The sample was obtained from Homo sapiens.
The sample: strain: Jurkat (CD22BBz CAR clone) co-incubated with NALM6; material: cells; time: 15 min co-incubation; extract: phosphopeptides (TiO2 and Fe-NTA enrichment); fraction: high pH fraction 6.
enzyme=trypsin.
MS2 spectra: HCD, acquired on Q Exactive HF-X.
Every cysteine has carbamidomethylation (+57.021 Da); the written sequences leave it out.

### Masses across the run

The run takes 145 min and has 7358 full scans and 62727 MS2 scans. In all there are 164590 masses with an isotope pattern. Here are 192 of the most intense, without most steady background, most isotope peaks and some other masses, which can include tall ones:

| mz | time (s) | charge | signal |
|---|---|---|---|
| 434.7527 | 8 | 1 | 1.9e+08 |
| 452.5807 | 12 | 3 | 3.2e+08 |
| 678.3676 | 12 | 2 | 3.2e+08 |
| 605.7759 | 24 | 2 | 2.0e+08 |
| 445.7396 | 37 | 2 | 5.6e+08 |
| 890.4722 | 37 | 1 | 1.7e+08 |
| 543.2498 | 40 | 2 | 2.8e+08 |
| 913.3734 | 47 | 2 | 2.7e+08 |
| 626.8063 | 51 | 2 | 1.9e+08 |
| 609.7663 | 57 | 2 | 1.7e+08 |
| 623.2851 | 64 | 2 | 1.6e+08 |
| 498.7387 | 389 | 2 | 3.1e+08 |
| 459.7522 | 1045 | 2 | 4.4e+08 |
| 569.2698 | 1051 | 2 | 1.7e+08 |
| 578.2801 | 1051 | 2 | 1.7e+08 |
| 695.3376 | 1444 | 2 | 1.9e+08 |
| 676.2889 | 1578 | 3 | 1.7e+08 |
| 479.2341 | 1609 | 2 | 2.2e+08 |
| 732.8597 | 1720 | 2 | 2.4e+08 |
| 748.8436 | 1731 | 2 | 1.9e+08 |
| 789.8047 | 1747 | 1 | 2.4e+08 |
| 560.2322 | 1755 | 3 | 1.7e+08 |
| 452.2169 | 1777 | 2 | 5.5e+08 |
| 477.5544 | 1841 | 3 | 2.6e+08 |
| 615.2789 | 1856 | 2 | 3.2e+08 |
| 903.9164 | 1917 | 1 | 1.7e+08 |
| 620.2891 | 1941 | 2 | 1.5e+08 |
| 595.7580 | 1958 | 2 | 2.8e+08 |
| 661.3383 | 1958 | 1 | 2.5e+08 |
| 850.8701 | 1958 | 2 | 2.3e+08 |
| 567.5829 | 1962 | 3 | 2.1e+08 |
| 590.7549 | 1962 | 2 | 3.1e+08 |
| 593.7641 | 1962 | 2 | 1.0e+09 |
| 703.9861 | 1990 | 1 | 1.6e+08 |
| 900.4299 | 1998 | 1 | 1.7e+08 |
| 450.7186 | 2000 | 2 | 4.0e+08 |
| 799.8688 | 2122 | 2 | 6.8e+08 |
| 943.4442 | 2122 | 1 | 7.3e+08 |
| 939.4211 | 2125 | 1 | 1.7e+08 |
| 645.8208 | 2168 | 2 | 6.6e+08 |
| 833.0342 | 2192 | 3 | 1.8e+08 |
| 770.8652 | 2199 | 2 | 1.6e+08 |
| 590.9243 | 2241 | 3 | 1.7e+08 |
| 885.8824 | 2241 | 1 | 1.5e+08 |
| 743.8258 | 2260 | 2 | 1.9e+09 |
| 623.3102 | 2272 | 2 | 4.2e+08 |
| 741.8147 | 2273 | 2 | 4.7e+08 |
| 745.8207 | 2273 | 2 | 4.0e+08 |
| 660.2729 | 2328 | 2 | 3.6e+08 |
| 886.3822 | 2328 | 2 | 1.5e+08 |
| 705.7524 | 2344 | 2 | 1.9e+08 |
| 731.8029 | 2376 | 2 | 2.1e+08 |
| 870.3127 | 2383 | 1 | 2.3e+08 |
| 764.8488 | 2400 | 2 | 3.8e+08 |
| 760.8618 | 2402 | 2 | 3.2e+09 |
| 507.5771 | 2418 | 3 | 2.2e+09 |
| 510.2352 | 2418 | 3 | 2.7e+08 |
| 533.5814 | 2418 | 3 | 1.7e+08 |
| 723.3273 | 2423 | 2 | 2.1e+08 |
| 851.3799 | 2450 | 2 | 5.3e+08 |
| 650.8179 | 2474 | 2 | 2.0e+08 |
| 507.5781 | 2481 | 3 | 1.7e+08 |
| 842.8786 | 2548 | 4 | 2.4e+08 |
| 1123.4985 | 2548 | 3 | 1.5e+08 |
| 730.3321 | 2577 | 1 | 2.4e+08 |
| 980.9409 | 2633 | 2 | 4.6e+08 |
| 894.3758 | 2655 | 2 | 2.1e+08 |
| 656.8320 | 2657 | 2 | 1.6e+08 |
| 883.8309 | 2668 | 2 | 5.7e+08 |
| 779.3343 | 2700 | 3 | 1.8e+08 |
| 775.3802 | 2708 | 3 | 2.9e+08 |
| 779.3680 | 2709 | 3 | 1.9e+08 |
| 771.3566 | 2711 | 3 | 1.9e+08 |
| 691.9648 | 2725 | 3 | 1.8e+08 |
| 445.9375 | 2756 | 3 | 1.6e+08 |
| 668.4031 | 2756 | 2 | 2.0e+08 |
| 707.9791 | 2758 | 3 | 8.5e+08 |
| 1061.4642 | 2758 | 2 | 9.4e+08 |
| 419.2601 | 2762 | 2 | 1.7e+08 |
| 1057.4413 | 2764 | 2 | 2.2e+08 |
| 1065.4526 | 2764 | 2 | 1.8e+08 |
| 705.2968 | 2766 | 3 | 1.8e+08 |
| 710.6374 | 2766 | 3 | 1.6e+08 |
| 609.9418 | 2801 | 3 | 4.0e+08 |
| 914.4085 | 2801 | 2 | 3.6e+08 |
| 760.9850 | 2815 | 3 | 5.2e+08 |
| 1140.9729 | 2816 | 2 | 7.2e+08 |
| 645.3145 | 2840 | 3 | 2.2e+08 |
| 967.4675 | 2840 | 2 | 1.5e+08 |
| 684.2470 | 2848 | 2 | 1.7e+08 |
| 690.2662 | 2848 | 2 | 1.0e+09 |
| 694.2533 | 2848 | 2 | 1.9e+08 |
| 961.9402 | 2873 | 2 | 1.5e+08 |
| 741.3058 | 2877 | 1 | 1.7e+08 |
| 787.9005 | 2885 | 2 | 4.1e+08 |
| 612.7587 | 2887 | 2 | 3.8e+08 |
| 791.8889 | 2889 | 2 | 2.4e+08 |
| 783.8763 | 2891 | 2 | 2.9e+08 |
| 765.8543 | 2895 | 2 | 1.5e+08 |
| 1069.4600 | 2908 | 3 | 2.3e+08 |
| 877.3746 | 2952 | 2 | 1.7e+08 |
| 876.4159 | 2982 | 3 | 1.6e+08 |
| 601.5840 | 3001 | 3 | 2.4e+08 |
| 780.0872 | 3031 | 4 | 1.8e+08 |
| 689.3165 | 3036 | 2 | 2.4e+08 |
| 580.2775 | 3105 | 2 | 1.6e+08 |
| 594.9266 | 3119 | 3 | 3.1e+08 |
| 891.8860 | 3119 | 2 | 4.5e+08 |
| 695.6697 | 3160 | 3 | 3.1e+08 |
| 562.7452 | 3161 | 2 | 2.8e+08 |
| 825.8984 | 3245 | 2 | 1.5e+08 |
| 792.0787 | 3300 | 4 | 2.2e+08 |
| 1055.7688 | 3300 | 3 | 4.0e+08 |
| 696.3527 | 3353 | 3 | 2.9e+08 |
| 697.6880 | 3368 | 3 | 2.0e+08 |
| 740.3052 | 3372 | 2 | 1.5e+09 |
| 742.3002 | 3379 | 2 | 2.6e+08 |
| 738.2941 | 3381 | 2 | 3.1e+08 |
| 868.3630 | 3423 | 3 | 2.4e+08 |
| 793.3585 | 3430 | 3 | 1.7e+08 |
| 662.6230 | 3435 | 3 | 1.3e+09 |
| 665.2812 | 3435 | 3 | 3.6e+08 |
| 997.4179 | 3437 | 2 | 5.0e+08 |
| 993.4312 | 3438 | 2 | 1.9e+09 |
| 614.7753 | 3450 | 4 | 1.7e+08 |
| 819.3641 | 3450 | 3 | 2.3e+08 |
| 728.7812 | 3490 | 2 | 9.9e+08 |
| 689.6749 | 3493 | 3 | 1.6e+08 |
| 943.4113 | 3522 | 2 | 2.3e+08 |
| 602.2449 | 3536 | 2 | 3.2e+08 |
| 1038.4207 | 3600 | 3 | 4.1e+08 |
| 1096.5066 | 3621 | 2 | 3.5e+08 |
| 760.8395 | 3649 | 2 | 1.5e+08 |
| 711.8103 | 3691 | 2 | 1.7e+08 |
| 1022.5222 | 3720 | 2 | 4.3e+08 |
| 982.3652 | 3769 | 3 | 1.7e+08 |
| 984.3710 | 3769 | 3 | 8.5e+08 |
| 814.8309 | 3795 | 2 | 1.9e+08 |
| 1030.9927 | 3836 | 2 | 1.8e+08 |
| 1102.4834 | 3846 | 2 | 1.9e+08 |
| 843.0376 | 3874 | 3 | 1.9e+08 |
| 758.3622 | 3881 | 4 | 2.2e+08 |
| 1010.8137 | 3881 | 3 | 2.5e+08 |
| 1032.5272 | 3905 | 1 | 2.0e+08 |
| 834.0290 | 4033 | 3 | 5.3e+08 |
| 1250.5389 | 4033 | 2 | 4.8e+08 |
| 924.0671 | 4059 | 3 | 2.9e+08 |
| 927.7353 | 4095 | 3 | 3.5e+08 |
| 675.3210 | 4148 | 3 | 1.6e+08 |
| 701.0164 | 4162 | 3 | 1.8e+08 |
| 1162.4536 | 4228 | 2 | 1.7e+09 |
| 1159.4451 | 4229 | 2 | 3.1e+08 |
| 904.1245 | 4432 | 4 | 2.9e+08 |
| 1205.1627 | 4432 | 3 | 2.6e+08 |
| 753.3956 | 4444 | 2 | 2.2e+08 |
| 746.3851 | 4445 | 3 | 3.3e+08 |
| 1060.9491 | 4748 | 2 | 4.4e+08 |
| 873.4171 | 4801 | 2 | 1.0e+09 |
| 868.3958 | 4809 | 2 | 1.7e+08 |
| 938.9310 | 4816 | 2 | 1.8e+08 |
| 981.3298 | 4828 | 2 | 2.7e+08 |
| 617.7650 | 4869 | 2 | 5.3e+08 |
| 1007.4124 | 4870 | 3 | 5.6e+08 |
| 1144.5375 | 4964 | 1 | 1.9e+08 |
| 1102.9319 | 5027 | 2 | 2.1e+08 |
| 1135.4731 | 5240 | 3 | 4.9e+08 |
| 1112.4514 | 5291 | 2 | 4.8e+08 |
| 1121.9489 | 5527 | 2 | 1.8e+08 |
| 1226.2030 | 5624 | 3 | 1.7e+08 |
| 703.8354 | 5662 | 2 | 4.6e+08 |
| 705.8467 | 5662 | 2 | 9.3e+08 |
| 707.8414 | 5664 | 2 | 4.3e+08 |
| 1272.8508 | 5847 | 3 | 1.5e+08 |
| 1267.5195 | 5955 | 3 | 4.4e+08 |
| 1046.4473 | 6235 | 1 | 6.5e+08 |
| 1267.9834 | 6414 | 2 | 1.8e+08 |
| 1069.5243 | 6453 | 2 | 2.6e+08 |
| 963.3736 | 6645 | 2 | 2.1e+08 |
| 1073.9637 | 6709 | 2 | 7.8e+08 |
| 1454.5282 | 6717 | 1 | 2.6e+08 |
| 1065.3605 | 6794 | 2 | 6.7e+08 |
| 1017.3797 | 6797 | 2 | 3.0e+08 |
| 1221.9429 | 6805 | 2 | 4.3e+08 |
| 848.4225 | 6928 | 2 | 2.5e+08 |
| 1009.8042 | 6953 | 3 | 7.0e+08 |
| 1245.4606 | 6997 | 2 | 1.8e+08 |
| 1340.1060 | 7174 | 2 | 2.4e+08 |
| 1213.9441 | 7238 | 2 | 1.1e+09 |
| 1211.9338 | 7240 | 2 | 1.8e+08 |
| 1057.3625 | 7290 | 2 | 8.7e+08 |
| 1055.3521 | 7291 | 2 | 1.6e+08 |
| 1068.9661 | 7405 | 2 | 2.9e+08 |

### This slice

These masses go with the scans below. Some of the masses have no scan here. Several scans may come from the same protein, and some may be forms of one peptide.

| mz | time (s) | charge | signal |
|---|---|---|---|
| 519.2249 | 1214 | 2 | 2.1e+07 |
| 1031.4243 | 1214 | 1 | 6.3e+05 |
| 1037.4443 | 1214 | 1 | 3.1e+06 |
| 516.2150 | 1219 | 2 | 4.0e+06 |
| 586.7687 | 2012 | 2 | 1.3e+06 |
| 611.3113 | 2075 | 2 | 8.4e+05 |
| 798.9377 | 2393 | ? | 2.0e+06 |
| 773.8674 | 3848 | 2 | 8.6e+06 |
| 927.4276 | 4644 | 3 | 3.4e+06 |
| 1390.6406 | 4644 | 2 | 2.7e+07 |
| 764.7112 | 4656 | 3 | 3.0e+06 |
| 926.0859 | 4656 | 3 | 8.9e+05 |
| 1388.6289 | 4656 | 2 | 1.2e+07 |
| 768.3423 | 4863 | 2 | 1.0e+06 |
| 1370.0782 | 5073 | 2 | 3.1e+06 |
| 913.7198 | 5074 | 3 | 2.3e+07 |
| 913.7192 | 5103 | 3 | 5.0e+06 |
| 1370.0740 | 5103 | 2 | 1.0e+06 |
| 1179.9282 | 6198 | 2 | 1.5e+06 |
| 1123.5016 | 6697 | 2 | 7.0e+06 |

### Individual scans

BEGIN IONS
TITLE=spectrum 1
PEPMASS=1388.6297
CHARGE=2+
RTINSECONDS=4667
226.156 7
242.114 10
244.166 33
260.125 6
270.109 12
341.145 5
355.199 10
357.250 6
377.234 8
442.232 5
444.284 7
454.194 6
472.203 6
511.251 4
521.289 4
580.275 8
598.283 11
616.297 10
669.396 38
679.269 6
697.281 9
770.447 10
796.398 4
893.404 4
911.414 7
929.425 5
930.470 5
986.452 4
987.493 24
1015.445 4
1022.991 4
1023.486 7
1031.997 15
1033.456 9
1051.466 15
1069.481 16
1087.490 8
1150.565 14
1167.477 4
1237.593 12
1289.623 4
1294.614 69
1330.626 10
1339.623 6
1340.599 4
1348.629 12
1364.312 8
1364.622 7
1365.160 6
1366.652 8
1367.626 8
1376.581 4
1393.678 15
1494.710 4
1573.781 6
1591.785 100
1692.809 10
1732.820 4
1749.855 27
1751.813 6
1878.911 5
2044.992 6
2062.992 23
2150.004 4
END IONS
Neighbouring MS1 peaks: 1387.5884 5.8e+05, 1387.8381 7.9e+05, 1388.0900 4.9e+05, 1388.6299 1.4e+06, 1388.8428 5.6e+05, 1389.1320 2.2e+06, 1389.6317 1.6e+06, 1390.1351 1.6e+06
Identified fragments:
244.166: y2 +PK
357.250: y3 +L
444.284: y4 +S
669.396: y6 +PQ
770.447: y7 +T
930.470: y8 +C
987.493: y9 +G
1150.565: y10 +Y
1237.593: y11 +S
1294.614: y12 +G
1393.678: y13 +V
1494.710: y14 +T
1591.785: y15 +P
796.398: y15++
1692.809: y16 +T
1749.855: y17 +G
1878.911: y18 +E
2062.992: y20 +PS
1031.997: y20++
260.125: b3 +TAS
226.156: y2-H2O
1573.781: y15-H2O
1732.820: y17-NH3
2044.992: y20-H2O
1022.991: y20-H2O++
1023.486: y20-NH3++
242.114: b3-H2O
355.199: b4-H2O
442.232: b5-H2O
616.297: b7-H3PO4
929.425: b10-H3PO4
986.452: b11-H3PO4
1087.490: b12-H3PO4
1167.477: b12-H2O
1339.623: precursor-H3PO4++
472.203: internal PSEGT
Best candidate: TASISSS(ph)PSEGTPTVGSYGCTPQSLPK
Chance of being right: 45%
Runners-up: TASIS(ph)SSPSEGTPTVGSYGCTPQSLPK, 30%; TASISS(ph)SPSEGTPTVGSYGCTPQSLPK, 15%
The site of the modification is ambiguous.

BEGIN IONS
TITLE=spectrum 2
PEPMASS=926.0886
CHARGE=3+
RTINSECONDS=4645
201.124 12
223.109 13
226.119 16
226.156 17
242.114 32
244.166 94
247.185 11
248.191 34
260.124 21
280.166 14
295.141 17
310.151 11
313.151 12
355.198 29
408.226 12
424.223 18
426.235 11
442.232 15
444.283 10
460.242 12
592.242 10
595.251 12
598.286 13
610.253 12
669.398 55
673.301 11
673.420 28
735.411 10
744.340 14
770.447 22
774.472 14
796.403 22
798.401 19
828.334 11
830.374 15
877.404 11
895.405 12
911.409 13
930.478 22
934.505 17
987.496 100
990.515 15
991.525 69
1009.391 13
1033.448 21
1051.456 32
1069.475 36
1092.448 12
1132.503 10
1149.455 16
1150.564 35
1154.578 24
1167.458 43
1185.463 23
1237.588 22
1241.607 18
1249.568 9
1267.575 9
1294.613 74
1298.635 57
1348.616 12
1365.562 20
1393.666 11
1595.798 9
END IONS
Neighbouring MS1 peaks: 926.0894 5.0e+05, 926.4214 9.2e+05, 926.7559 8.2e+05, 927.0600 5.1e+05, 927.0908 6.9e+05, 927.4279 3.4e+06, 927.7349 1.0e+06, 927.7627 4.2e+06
Identified fragments:
244.166: y2 +PK
444.283: y4 +SL
669.398: y6 +PQ
770.447: y7 +T
930.478: y8 +C
987.496: y9 +G
1150.564: y10 +Y
1237.588: y11 +S
1294.613: y12 +G
1393.666: y13 +V
796.403: y15++ +PT
260.124: b3 +TAS
460.242: b5 +IS
1185.463: b12
226.156: y2-H2O
242.114: b3-H2O
355.198: b4-H2O
442.232: b5-H2O
1009.391: b10-H2O
1167.458: b12-H2O
1365.562: b14-H2O
201.124: internal SI
226.119: internal PQ
295.141: internal PQS-H2O
313.151: internal PQS
426.235: internal PQSL
Best candidate: TASISSS(ph)PSEGTPTVGSYGCTPQSLPK
Chance of being right: 80%
Runners-up: TASISS(ph)SPSEGTPTVGSYGCTPQSLPK, 10%; TASISSSPS(ph)EGTPTVGSYGCTPQSLPK, 10%
The site of the modification is ambiguous.

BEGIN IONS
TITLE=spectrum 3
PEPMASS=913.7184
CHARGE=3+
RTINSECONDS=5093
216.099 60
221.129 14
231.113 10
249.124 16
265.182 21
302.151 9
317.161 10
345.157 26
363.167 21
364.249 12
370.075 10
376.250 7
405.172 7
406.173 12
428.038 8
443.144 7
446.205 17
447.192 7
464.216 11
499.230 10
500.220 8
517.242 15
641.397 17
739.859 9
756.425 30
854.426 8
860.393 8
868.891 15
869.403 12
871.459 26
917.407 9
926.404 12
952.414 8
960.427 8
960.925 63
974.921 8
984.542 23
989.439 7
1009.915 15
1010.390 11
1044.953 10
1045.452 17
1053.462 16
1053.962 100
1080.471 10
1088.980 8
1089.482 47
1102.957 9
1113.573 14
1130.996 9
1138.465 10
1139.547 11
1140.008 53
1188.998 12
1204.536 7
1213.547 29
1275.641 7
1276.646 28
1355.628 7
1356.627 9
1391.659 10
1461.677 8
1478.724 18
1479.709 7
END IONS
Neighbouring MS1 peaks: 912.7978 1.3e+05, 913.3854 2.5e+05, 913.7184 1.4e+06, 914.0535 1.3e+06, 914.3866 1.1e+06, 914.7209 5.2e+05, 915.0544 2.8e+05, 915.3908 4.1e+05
Identified fragments:
265.182: y2 +NK(+4)
364.249: y3 +V
641.397: y5 +R(+6)D
756.425: y6 +D
871.459: y7 +D
984.542: y8 +I
1113.573: y9 +E
1276.646: y10 +Y
1391.659: y11 +D
1478.724: y12 +S
739.859: y12++
868.891: y14++ +EE
926.404: y15++ +D
1009.915: y16++ +S(ph)
1102.957: y17++ +W
1138.465: y18++ +A
1188.998: y19++ +T
216.099: b2 +NT
363.167: b3 +F
464.216: b4 +T
854.426: y7-NH3
1461.677: y12-NH3
860.393: y14-NH3++
917.407: y15-H2O++
960.925: y16-H3PO4++
1053.962: y17-H3PO4++
1089.482: y18-H3PO4++
1140.008: y19-H3PO4++
1213.547: y20-H3PO4++
345.157: b3-H2O
446.205: b4-H2O
447.192: b4-NH3
517.242: b5-H2O
221.129: internal TF-CO
231.113: internal TF-H2O
249.124: internal TF
Best candidate: NTFTAWS(ph)DEESDYEIDDR(+6)DVNK(+4)
Chance of being right: 99%

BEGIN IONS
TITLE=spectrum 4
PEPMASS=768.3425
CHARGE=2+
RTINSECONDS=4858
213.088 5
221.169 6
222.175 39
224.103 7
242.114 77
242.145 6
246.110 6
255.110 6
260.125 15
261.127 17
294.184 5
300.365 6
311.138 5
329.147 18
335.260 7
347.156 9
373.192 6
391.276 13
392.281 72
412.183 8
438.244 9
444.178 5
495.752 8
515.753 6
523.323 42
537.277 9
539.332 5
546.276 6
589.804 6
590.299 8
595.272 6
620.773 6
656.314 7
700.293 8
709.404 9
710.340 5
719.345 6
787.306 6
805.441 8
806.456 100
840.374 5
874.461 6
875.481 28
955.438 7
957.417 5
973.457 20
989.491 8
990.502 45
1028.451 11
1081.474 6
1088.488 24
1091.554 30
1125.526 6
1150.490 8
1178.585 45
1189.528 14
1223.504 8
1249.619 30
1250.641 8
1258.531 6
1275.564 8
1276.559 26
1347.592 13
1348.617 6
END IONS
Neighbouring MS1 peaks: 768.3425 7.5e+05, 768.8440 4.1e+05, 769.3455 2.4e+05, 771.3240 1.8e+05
Identified fragments:
222.175: y2 +AK(+4)
335.260: y3 +L
392.281: y4 +G
523.323: y5 +M
709.404: y6 +W
806.456: y7 +P
973.457: y8 +S(ph)
1088.488: y9 +D
1189.528: y10 +T
595.272: y10++
1276.559: y11 +S
1347.592: y12 +A
260.125: b3 +TSA
347.156: b4 +S
875.481: y8-H3PO4
955.438: y8-H2O
438.244: y8-H3PO4++
990.502: y9-H3PO4
495.752: y9-H3PO4++
1091.554: y10-H3PO4
546.276: y10-H3PO4++
1178.585: y11-H3PO4
589.804: y11-H3PO4++
1249.619: y12-H3PO4
242.114: b3-H2O
329.147: b4-H2O
246.110: internal SAS
373.192: internal MGLA
Best candidate: TSASTDS(ph)PWMGLAK(+4)
Chance of being right: 99%

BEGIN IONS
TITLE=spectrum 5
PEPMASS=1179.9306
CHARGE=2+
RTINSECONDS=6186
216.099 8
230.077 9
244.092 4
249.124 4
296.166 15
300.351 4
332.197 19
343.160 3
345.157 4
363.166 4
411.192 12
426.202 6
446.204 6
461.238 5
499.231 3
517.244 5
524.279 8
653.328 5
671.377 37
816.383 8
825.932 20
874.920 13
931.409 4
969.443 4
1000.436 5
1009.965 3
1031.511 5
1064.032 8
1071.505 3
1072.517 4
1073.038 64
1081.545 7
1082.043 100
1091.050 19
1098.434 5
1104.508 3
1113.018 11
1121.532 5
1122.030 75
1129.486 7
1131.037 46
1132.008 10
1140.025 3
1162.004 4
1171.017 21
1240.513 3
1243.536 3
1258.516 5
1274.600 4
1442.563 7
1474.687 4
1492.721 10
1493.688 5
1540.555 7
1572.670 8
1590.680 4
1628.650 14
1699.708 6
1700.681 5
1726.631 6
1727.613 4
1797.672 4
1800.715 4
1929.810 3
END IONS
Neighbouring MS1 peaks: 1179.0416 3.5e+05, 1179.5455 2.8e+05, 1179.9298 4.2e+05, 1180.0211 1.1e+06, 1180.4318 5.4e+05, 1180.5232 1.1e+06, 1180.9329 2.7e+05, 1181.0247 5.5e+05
Identified fragments:
296.166: y2 +DR(+6)
411.192: y3 +D
524.279: y4 +I
816.383: y6 +YE
931.409: y7 +D
216.099: b2 +NT
363.166: b3 +F
1000.436: y8-H3PO4
1258.516: y10-H3PO4
1540.555: y12-H3PO4
1726.631: y13-H3PO4
1797.672: y14-H3PO4
345.157: b3-H2O
446.204: b4-H2O
517.244: b5-H2O
Best candidate: NTFTAWS(ph)DEES(ph)DYEIDDR(+6)
Chance of being right: 90%
Runners-up: NTFT(ph)AWSDEES(ph)DYEIDDR(+6), 10%
The site of the modification is ambiguous.

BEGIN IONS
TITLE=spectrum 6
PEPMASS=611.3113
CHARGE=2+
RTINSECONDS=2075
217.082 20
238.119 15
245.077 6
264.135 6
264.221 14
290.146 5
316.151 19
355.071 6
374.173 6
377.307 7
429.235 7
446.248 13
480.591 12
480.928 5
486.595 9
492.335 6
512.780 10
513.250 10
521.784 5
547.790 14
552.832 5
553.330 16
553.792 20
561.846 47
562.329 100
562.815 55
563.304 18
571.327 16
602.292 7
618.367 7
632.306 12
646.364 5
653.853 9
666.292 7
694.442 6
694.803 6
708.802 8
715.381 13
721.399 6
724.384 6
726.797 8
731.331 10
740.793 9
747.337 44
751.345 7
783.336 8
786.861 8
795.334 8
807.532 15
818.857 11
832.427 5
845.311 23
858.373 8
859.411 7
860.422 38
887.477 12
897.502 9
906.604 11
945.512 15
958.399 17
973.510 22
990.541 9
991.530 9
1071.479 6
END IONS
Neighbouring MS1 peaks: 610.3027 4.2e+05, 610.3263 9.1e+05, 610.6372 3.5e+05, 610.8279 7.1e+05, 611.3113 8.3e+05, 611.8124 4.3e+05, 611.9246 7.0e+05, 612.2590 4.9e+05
Identified fragments:
264.221: y2 +IK(+4)
377.307: y3 +L
492.335: y4 +D
859.411: y7 +T(ph)AD
845.311: b7
958.399: b8 +L
1071.479: b9 +I
446.248: b4-H3PO4
632.306: b6-H3PO4
747.337: b7-H3PO4
374.173: b7-H3PO4++
860.422: b8-H3PO4
973.510: b9-H3PO4
562.329: precursor-H3PO4++
Best candidate: R(+6)EAT(ph)ADDLIK(+4)
Chance of being right: 99%

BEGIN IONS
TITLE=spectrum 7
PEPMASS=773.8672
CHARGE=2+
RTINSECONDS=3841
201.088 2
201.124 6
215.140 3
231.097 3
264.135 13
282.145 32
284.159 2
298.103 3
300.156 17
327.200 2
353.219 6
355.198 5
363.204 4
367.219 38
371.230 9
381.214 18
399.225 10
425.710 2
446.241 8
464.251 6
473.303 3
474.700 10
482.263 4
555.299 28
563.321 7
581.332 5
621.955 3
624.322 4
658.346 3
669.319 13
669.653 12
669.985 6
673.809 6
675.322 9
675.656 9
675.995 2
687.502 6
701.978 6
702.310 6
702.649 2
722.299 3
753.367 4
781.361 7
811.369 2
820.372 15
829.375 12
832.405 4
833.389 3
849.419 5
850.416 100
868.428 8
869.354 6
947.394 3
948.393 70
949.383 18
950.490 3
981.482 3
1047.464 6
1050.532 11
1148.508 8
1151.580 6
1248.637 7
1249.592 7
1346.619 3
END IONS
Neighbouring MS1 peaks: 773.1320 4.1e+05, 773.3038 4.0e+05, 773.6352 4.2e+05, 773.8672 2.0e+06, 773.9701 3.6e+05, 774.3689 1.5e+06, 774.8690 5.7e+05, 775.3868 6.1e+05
Identified fragments:
555.299: y4
722.299: y5 +S(ph)
948.393: y7 +PE
474.700: y7++
1047.464: y8 +V
1148.508: y9 +T
1346.619: y11 +PT
673.809: y11++
201.124: b2 +SL
399.225: b4 +PT
624.322: y5-H3PO4
753.367: y6-H3PO4
850.416: y7-H3PO4
425.710: y7-H3PO4++
1050.532: y9-H3PO4
1151.580: y10-H3PO4
1248.637: y11-H3PO4
381.214: b4-H2O
482.263: b5-H2O
581.332: b6-H2O
371.230: a4
282.145: internal PTT-H2O
300.156: internal PTT
Best candidate: SLPTTVPES(ph)PNYR(+6)
Chance of being right: 99%

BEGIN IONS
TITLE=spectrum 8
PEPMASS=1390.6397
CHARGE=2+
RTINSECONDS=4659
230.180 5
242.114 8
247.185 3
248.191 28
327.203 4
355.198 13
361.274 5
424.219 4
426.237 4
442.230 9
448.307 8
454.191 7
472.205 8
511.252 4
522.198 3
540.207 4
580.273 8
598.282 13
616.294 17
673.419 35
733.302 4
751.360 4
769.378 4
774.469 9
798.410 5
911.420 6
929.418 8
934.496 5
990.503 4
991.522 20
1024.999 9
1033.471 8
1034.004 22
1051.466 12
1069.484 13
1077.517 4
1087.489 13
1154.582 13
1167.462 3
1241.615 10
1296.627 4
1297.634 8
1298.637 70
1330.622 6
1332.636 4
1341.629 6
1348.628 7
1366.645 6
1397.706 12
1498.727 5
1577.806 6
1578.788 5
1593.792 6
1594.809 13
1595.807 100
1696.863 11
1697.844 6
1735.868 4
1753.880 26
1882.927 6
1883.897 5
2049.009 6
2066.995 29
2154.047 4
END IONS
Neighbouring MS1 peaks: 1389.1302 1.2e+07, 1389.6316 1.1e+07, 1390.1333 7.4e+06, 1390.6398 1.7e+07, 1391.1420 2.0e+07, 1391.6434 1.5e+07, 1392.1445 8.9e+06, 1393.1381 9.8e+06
Identified fragments:
248.191: y2 +PK(+4)
361.274: y3 +L
448.307: y4 +S
673.419: y6 +PQ
774.469: y7 +T
934.496: y8 +C
991.522: y9 +G
1154.582: y10 +Y
1241.615: y11 +S
1298.637: y12 +G
1397.706: y13 +V
1595.807: y15 +PT
798.410: y15++
1696.863: y16 +T
1753.880: y17 +G
1882.927: y18 +E
2066.995: y20 +PS
1034.004: y20++
2154.047: y21 +S
1077.517: y21++
540.207: b5
230.180: y2-H2O
1577.806: y15-H2O
1578.788: y15-NH3
1735.868: y17-H2O
2049.009: y20-H2O
1024.999: y20-H2O++
242.114: b3-H3PO4
355.198: b4-H3PO4
442.230: b5-H3PO4
522.198: b5-H2O
616.294: b7-H3PO4
929.418: b10-H3PO4
1087.489: b12-H3PO4
1167.462: b12-H2O
426.237: internal PQSL
472.205: internal PSEGT
Best candidate: TAS(ph)ISSSPSEGTPTVGSYGCTPQSLPK(+4)
Chance of being right: 70%
Runners-up: TASIS(ph)SSPSEGTPTVGSYGCTPQSLPK(+4), 15%; T(ph)ASISSSPSEGTPTVGSYGCTPQSLPK(+4), 10%
The site of the modification is ambiguous.

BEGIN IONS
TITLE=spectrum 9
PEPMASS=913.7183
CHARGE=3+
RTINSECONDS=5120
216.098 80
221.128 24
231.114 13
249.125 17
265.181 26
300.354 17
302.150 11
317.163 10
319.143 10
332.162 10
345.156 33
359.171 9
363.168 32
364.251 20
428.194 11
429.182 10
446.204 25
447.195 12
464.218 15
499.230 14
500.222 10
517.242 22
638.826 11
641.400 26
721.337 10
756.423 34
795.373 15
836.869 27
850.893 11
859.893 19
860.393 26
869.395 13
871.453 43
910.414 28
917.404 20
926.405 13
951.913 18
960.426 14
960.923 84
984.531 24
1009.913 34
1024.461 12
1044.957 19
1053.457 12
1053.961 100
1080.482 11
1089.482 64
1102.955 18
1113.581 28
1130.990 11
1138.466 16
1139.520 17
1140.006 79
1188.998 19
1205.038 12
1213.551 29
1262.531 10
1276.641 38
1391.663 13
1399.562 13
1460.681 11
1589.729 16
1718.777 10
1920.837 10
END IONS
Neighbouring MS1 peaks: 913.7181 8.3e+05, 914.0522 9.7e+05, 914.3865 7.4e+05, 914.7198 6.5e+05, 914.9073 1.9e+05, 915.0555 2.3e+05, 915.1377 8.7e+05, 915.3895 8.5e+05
Same precursor as scan 3 and at about the same time. A modification may sit on another residue here, which would move the fragments between the two sites. Recurring here: that scan's y8, y9, y10, y11, y16++, y17++, y18++ and y19++.
Identified fragments:
265.181: y2 +NK(+4)
364.251: y3 +V
641.400: y5 +R(+6)D
756.423: y6 +D
871.453: y7 +D
984.531: y8 +I
1113.581: y9 +E
1276.641: y10 +Y
638.826: y10++
1391.663: y11 +D
1009.913: y16++
1102.955: y17++ +W
1138.466: y18++ +A
1188.998: y19++ +T
1262.531: y20++ +F
216.098: b2 +NT
363.168: b3 +F
464.218: b4 +T
721.337: b6 +AW
1460.681: y12-H3PO4
1589.729: y13-H3PO4
795.373: y13-H3PO4++
1718.777: y14-H3PO4
859.893: y14-H3PO4++
917.404: y15-H3PO4++
1920.837: y16-H3PO4
960.923: y16-H3PO4++
1053.961: y17-H3PO4++
1089.482: y18-H3PO4++
1140.006: y19-H3PO4++
1213.551: y20-H3PO4++
345.156: b3-H2O
446.204: b4-H2O
447.195: b4-NH3
517.242: b5-H2O
221.128: internal TF-CO
231.114: internal TF-H2O
249.125: internal TF
359.171: internal TAW
860.393: y14-H3PO4++ isotope
Best candidate: NTFTAWSDEES(ph)DYEIDDR(+6)DVNK(+4)
Chance of being right: 99%

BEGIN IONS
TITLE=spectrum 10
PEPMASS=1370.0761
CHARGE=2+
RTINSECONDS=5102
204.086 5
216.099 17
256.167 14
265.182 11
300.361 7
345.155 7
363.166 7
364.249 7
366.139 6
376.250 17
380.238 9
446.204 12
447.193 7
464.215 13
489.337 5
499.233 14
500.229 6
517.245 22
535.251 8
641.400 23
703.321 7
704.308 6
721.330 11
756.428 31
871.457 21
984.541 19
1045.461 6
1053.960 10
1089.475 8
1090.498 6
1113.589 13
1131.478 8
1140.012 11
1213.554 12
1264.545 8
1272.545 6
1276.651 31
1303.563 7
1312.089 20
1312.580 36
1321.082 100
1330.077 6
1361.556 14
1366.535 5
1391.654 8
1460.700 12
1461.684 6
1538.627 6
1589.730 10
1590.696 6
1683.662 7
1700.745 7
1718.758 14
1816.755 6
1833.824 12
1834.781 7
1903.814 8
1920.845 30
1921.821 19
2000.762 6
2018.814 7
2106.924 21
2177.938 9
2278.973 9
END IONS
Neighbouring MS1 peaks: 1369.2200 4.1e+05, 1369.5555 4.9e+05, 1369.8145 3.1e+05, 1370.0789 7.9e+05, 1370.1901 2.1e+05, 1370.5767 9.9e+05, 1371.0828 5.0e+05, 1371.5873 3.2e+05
The same neutral mass as scan 3, in a different charge state and at about the same time. A modification may sit on another residue here, which would move the fragments between the two sites. The peaks in common include scan 3's y3, y5, y6, y7, y8, y9, y10 and y11.
Identified fragments:
265.182: y2 +NK(+4)
364.249: y3 +V
641.400: y5 +R(+6)D
756.428: y6 +D
871.457: y7 +D
984.541: y8 +I
1113.589: y9 +E
1276.651: y10 +Y
1391.654: y11 +D
1816.755: y14 +EES(ph)
2018.814: y16 +SD
216.099: b2 +NT
363.166: b3 +F
464.215: b4 +T
535.251: b5 +A
721.330: b6 +W
1460.700: y12-H3PO4
1589.730: y13-H3PO4
1718.758: y14-H3PO4
1833.824: y15-H3PO4
1920.845: y16-H3PO4
2106.924: y17-H3PO4
1053.960: y17-H3PO4++
2177.938: y18-H3PO4
1089.475: y18-H3PO4++
2278.973: y19-H3PO4
1140.012: y19-H3PO4++
1213.554: y20-H3PO4++
345.155: b3-H2O
446.204: b4-H2O
447.193: b4-NH3
517.245: b5-H2O
703.321: b6-H2O
704.308: b6-NH3
2000.762: b17-H3PO4
1321.082: precursor-H3PO4++
1361.556: precursor-NH3++
Best candidate: NTFTAWSDEES(ph)DYEIDDR(+6)DVNK(+4)
Chance of being right: 99%

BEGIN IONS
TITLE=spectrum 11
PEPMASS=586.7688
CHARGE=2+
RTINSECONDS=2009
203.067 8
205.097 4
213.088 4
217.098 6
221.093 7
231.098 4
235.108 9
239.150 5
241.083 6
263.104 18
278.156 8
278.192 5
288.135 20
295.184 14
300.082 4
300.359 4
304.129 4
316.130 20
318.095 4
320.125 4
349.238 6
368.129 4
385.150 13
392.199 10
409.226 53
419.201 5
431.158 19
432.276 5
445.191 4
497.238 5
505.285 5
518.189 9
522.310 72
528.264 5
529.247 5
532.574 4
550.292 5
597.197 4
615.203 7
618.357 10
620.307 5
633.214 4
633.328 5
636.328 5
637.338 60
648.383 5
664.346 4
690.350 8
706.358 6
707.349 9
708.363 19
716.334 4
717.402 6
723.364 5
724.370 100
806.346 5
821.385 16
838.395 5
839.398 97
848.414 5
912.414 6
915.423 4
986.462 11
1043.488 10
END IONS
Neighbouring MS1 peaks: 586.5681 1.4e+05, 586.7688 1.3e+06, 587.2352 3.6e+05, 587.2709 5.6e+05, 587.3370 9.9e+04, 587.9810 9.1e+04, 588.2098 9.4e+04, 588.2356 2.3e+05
Identified fragments:
295.184: y2 +NR(+6)
409.226: y3 +N
522.310: y4 +I
637.338: y5 +D
724.370: y6 +S
839.398: y7 +D
986.462: y8 +F
1043.488: y9 +G
278.156: y2-NH3
392.199: y3-NH3
505.285: y4-NH3
620.307: y5-NH3
706.358: y6-H2O
707.349: y6-NH3
821.385: y7-H2O
316.130: b3-H2O
431.158: b4-H2O
518.189: b5-H2O
633.214: b6-H2O
203.067: internal DS
205.097: internal GF
235.108: internal FD-CO
263.104: internal FD
300.082: internal DSD-H2O
318.095: internal DSD
320.125: internal GFD
Best candidate: EGFDSDINNR(+6)
Chance of being right: 99%

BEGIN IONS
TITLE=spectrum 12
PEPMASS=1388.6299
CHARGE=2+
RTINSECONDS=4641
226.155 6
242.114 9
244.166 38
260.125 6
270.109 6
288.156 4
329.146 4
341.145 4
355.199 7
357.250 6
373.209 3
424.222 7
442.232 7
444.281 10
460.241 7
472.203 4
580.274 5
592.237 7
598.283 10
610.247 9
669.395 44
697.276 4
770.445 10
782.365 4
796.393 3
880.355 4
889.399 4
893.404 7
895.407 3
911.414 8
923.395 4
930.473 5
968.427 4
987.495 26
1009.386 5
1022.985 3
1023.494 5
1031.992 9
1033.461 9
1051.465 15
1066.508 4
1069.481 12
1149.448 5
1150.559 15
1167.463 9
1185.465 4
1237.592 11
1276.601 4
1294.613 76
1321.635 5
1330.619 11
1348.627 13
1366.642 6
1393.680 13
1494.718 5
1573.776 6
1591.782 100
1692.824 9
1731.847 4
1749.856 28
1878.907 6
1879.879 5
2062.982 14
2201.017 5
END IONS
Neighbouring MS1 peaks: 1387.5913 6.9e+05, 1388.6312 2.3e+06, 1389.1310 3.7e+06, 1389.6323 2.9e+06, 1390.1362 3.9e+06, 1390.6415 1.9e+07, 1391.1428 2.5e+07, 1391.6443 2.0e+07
Identified fragments:
244.166: y2 +PK
357.250: y3 +L
444.281: y4 +S
669.395: y6 +PQ
770.445: y7 +T
930.473: y8 +C
987.495: y9 +G
1150.559: y10 +Y
1237.592: y11 +S
1294.613: y12 +G
1393.680: y13 +V
1494.718: y14 +T
1591.782: y15 +P
796.393: y15++
1692.824: y16 +T
1749.856: y17 +G
1878.907: y18 +E
2062.982: y20 +PS
1031.992: y20++
260.125: b3 +TAS
373.209: b4 +I
460.241: b5 +S
1185.465: b12
226.155: y2-H2O
1276.601: y12-H2O
1573.776: y15-H2O
1731.847: y17-H2O
1022.985: y20-H2O++
1066.508: y21-H3PO4++
242.114: b3-H2O
355.199: b4-H2O
442.232: b5-H2O
1009.386: b10-H2O
1167.463: b12-H2O
288.156: internal SIS
472.203: internal PSEGT
1023.494: y20-H2O++ isotope
Best candidate: TASISSS(ph)PSEGTPTVGSYGCTPQSLPK
Chance of being right: 95%

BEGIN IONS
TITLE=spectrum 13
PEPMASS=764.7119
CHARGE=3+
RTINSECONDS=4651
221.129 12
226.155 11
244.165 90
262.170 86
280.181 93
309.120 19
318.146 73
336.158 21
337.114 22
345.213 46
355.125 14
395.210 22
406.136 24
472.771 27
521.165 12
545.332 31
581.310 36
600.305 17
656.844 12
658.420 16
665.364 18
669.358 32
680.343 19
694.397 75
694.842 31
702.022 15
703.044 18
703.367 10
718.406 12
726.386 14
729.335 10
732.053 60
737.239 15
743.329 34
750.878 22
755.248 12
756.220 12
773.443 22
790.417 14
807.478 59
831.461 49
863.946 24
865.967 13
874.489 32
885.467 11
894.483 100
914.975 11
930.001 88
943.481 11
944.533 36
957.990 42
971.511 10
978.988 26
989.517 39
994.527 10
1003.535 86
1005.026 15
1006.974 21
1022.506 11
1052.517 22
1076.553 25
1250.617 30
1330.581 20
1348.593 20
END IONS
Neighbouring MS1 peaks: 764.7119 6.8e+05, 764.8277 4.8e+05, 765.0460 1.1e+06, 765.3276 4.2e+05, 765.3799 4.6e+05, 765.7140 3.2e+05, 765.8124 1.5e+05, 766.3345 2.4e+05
Identified fragments:
280.181: y2 +EK(+4)
395.210: y3 +D
581.310: y5 +SV
694.397: y6 +L
807.478: y7 +I
944.533: y8 +H
472.771: y8++
718.406: y12++
831.461: y14++ +PE
914.975: y15++ +S(ph)
943.481: y16++ +G
978.988: y17++ +A
1052.517: y18++ +F
702.022: y18+++
336.158: b3 +STF
1348.593: b12
743.329: b13++ +H
1006.974: b18++
262.170: y2-H2O
865.967: y15-H3PO4++
894.483: y16-H3PO4++
930.001: y17-H3PO4++
1003.535: y18-H3PO4++
318.146: b3-H2O
1250.617: b12-H3PO4
1330.581: b12-H2O
750.878: b14-H3PO4++
957.990: b18-H3PO4++
1022.506: b19-H3PO4++
732.053: precursor-H3PO4+++
Best candidate: STFAGS(ph)PER(+6)ESIHILSVDEK(+4)
Chance of being right: 99%

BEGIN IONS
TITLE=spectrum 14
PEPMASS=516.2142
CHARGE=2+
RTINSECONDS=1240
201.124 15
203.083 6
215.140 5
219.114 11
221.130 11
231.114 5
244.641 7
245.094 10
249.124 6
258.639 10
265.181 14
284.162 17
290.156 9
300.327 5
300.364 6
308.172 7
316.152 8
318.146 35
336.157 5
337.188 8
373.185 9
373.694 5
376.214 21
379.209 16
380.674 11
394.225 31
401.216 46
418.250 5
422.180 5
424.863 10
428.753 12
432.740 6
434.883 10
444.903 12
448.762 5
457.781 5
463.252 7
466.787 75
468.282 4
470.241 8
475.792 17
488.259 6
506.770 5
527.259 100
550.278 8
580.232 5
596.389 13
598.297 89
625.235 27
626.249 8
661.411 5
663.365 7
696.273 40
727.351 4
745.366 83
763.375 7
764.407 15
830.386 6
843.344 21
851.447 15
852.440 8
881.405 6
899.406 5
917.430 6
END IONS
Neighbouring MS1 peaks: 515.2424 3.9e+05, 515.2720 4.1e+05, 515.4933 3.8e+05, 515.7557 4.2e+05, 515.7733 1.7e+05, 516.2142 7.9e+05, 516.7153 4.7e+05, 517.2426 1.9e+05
Identified fragments:
401.216: y3 +PER
625.235: y5 +GS(ph)
696.273: y6 +A
843.344: y7 +F
422.180: y7++
336.157: b3 +STF
470.241: y4-H3PO4
527.259: y5-H3PO4
598.297: y6-H3PO4
745.366: y7-H3PO4
373.185: y7-H3PO4++
318.146: b3-H2O
219.114: internal FA
221.130: internal TF-CO
231.114: internal TF-H2O
249.124: internal TF
Best candidate: STFAGS(ph)PER
Chance of being right: 99%

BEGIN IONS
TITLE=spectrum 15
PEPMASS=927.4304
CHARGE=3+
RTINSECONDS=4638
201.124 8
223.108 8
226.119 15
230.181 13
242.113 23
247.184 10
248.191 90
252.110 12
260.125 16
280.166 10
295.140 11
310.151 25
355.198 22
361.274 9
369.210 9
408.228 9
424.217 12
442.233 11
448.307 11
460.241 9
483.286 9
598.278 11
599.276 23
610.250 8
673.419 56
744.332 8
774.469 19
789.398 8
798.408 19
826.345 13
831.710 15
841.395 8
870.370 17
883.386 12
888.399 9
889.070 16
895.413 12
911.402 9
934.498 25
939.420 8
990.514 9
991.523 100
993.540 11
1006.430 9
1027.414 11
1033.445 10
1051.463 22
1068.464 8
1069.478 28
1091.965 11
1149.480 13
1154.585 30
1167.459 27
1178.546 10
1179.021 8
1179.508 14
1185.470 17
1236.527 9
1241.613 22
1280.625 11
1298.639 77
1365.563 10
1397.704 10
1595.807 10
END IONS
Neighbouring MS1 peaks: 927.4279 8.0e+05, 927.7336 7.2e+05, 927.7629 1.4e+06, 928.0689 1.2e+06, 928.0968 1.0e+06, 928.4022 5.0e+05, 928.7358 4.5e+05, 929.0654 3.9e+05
Relative to scan 12, this peptide measures about 4.02 Da heavier. Recurring here: that scan's b3, b5 and b12. Shifted by that mass: that scan's y2 to 248.191, y3 to 361.274, y4 to 448.307, y6 to 673.419, y7 to 774.469.
Identified fragments:
248.191: y2 +PK(+4)
361.274: y3 +L
448.307: y4 +S
673.419: y6 +PQ
774.469: y7 +T
934.498: y8 +C
991.523: y9 +G
1154.585: y10 +Y
1241.613: y11 +S
1298.639: y12 +G
1397.704: y13 +V
1595.807: y15 +PT
798.408: y15++
260.125: b3 +TAS
460.241: b5 +IS
1185.470: b12
230.181: y2-H2O
1280.625: y12-H2O
789.398: y15-H2O++
242.113: b3-H2O
355.198: b4-H2O
442.233: b5-H2O
1167.459: b12-H2O
1365.563: b14-H2O
201.124: internal SI
226.119: internal PQ
Best candidate: TASISSS(ph)PSEGTPTVGSYGCTPQSLPK(+4)
Chance of being right: 75%
Runners-up: TASISSSPS(ph)EGTPTVGSYGCTPQSLPK(+4), 10%; TASISS(ph)SPSEGTPTVGSYGCTPQSLPK(+4), 10%
The site of the modification is ambiguous.

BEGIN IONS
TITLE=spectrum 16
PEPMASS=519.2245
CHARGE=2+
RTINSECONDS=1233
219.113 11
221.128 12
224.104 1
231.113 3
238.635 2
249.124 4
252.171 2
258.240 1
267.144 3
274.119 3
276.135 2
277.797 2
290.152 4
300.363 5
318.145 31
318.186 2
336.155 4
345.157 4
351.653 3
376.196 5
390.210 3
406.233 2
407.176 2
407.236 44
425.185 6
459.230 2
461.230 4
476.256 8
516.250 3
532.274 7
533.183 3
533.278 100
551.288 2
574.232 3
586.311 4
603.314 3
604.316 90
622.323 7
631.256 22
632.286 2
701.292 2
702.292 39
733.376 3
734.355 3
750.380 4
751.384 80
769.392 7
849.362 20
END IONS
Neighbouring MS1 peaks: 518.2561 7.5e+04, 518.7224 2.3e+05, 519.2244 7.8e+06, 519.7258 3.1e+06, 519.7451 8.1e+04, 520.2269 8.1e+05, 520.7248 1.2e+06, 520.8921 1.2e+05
Against scan 14, the neutral mass is about 6.02 Da heavier. Shared peaks include scan 14's b3. Moved by the same mass, divided by the ion's charge: that scan's y3 to 407.236, y5 to 631.256, y6 to 702.292, y7 to 849.362, y7++ to 425.185.
Identified fragments:
407.236: y3 +PER(+6)
574.232: y4 +S(ph)
631.256: y5 +G
702.292: y6 +A
351.653: y6++
849.362: y7 +F
425.185: y7++
336.155: b3 +STF
390.210: y3-NH3
476.256: y4-H3PO4
238.635: y4-H3PO4++
533.278: y5-H3PO4
267.144: y5-H3PO4++
604.316: y6-H3PO4
751.384: y7-H3PO4
376.196: y7-H3PO4++
318.145: b3-H2O
219.113: internal FA
221.128: internal TF-CO
231.113: internal TF-H2O
249.124: internal TF
276.135: internal FAG
Best candidate: STFAGS(ph)PER(+6)
Chance of being right: 99%

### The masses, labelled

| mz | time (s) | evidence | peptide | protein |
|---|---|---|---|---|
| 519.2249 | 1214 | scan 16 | STFAGS(ph)PER(+6) | CWF19L2 |
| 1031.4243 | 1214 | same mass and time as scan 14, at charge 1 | STFAGS(ph)PER | CWF19L2 |
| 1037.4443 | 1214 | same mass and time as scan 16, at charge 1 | STFAGS(ph)PER(+6) | CWF19L2 |
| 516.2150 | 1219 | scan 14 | STFAGS(ph)PER | CWF19L2 |
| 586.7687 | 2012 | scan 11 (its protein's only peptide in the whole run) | EGFDSDINNR(+6) | ELP5 (rests on one peptide) |
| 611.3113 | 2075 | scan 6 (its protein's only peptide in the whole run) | R(+6)EAT(ph)ADDLIK(+4) | DDB1 (rests on one peptide) |
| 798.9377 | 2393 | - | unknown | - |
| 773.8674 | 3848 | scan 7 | SLPTTVPES(ph)PNYR(+6) | LARP1 |
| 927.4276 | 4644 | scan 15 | TASISSS(ph)PSEGTPTVGSYGCTPQSLPK(+4) (site uncertain) | LARP1 |
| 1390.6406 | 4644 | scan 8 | TAS(ph)ISSSPSEGTPTVGSYGCTPQSLPK(+4) (site uncertain) | LARP1 |
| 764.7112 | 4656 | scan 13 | STFAGS(ph)PER(+6)ESIHILSVDEK(+4) | CWF19L2 |
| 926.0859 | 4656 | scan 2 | TASISSS(ph)PSEGTPTVGSYGCTPQSLPK (site uncertain) | LARP1 |
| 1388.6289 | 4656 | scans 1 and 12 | TASISSS(ph)PSEGTPTVGSYGCTPQSLPK | LARP1 |
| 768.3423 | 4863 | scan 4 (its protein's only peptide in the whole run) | TSASTDS(ph)PWMGLAK(+4) | ZFYVE1 (rests on one peptide) |
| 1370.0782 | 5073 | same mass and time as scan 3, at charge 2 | NTFTAWS(ph)DEESDYEIDDR(+6)DVNK(+4) | LARP1 |
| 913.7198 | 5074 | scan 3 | NTFTAWS(ph)DEESDYEIDDR(+6)DVNK(+4) | LARP1 |
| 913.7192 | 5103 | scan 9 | NTFTAWSDEES(ph)DYEIDDR(+6)DVNK(+4) | LARP1 |
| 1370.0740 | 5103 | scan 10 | NTFTAWSDEES(ph)DYEIDDR(+6)DVNK(+4) | LARP1 |
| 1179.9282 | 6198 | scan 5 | NTFTAWS(ph)DEES(ph)DYEIDDR(+6) (site uncertain) | LARP1 |
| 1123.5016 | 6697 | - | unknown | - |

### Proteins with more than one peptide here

- Scans 1, 2, 3, 5, 7, 8, 9, 10, 12 and 15: 4 peptides of La-related protein 1 (LARP1, Q6PKG0). These scans cover residues 621-642, 766-778 and 845-871 of its 1096 residues.
- Scans 13, 14 and 16: 2 peptides of CWF19-like protein 2 (CWF19L2, Q2TBE0). These scans cover residues 474-493 of its 894 residues.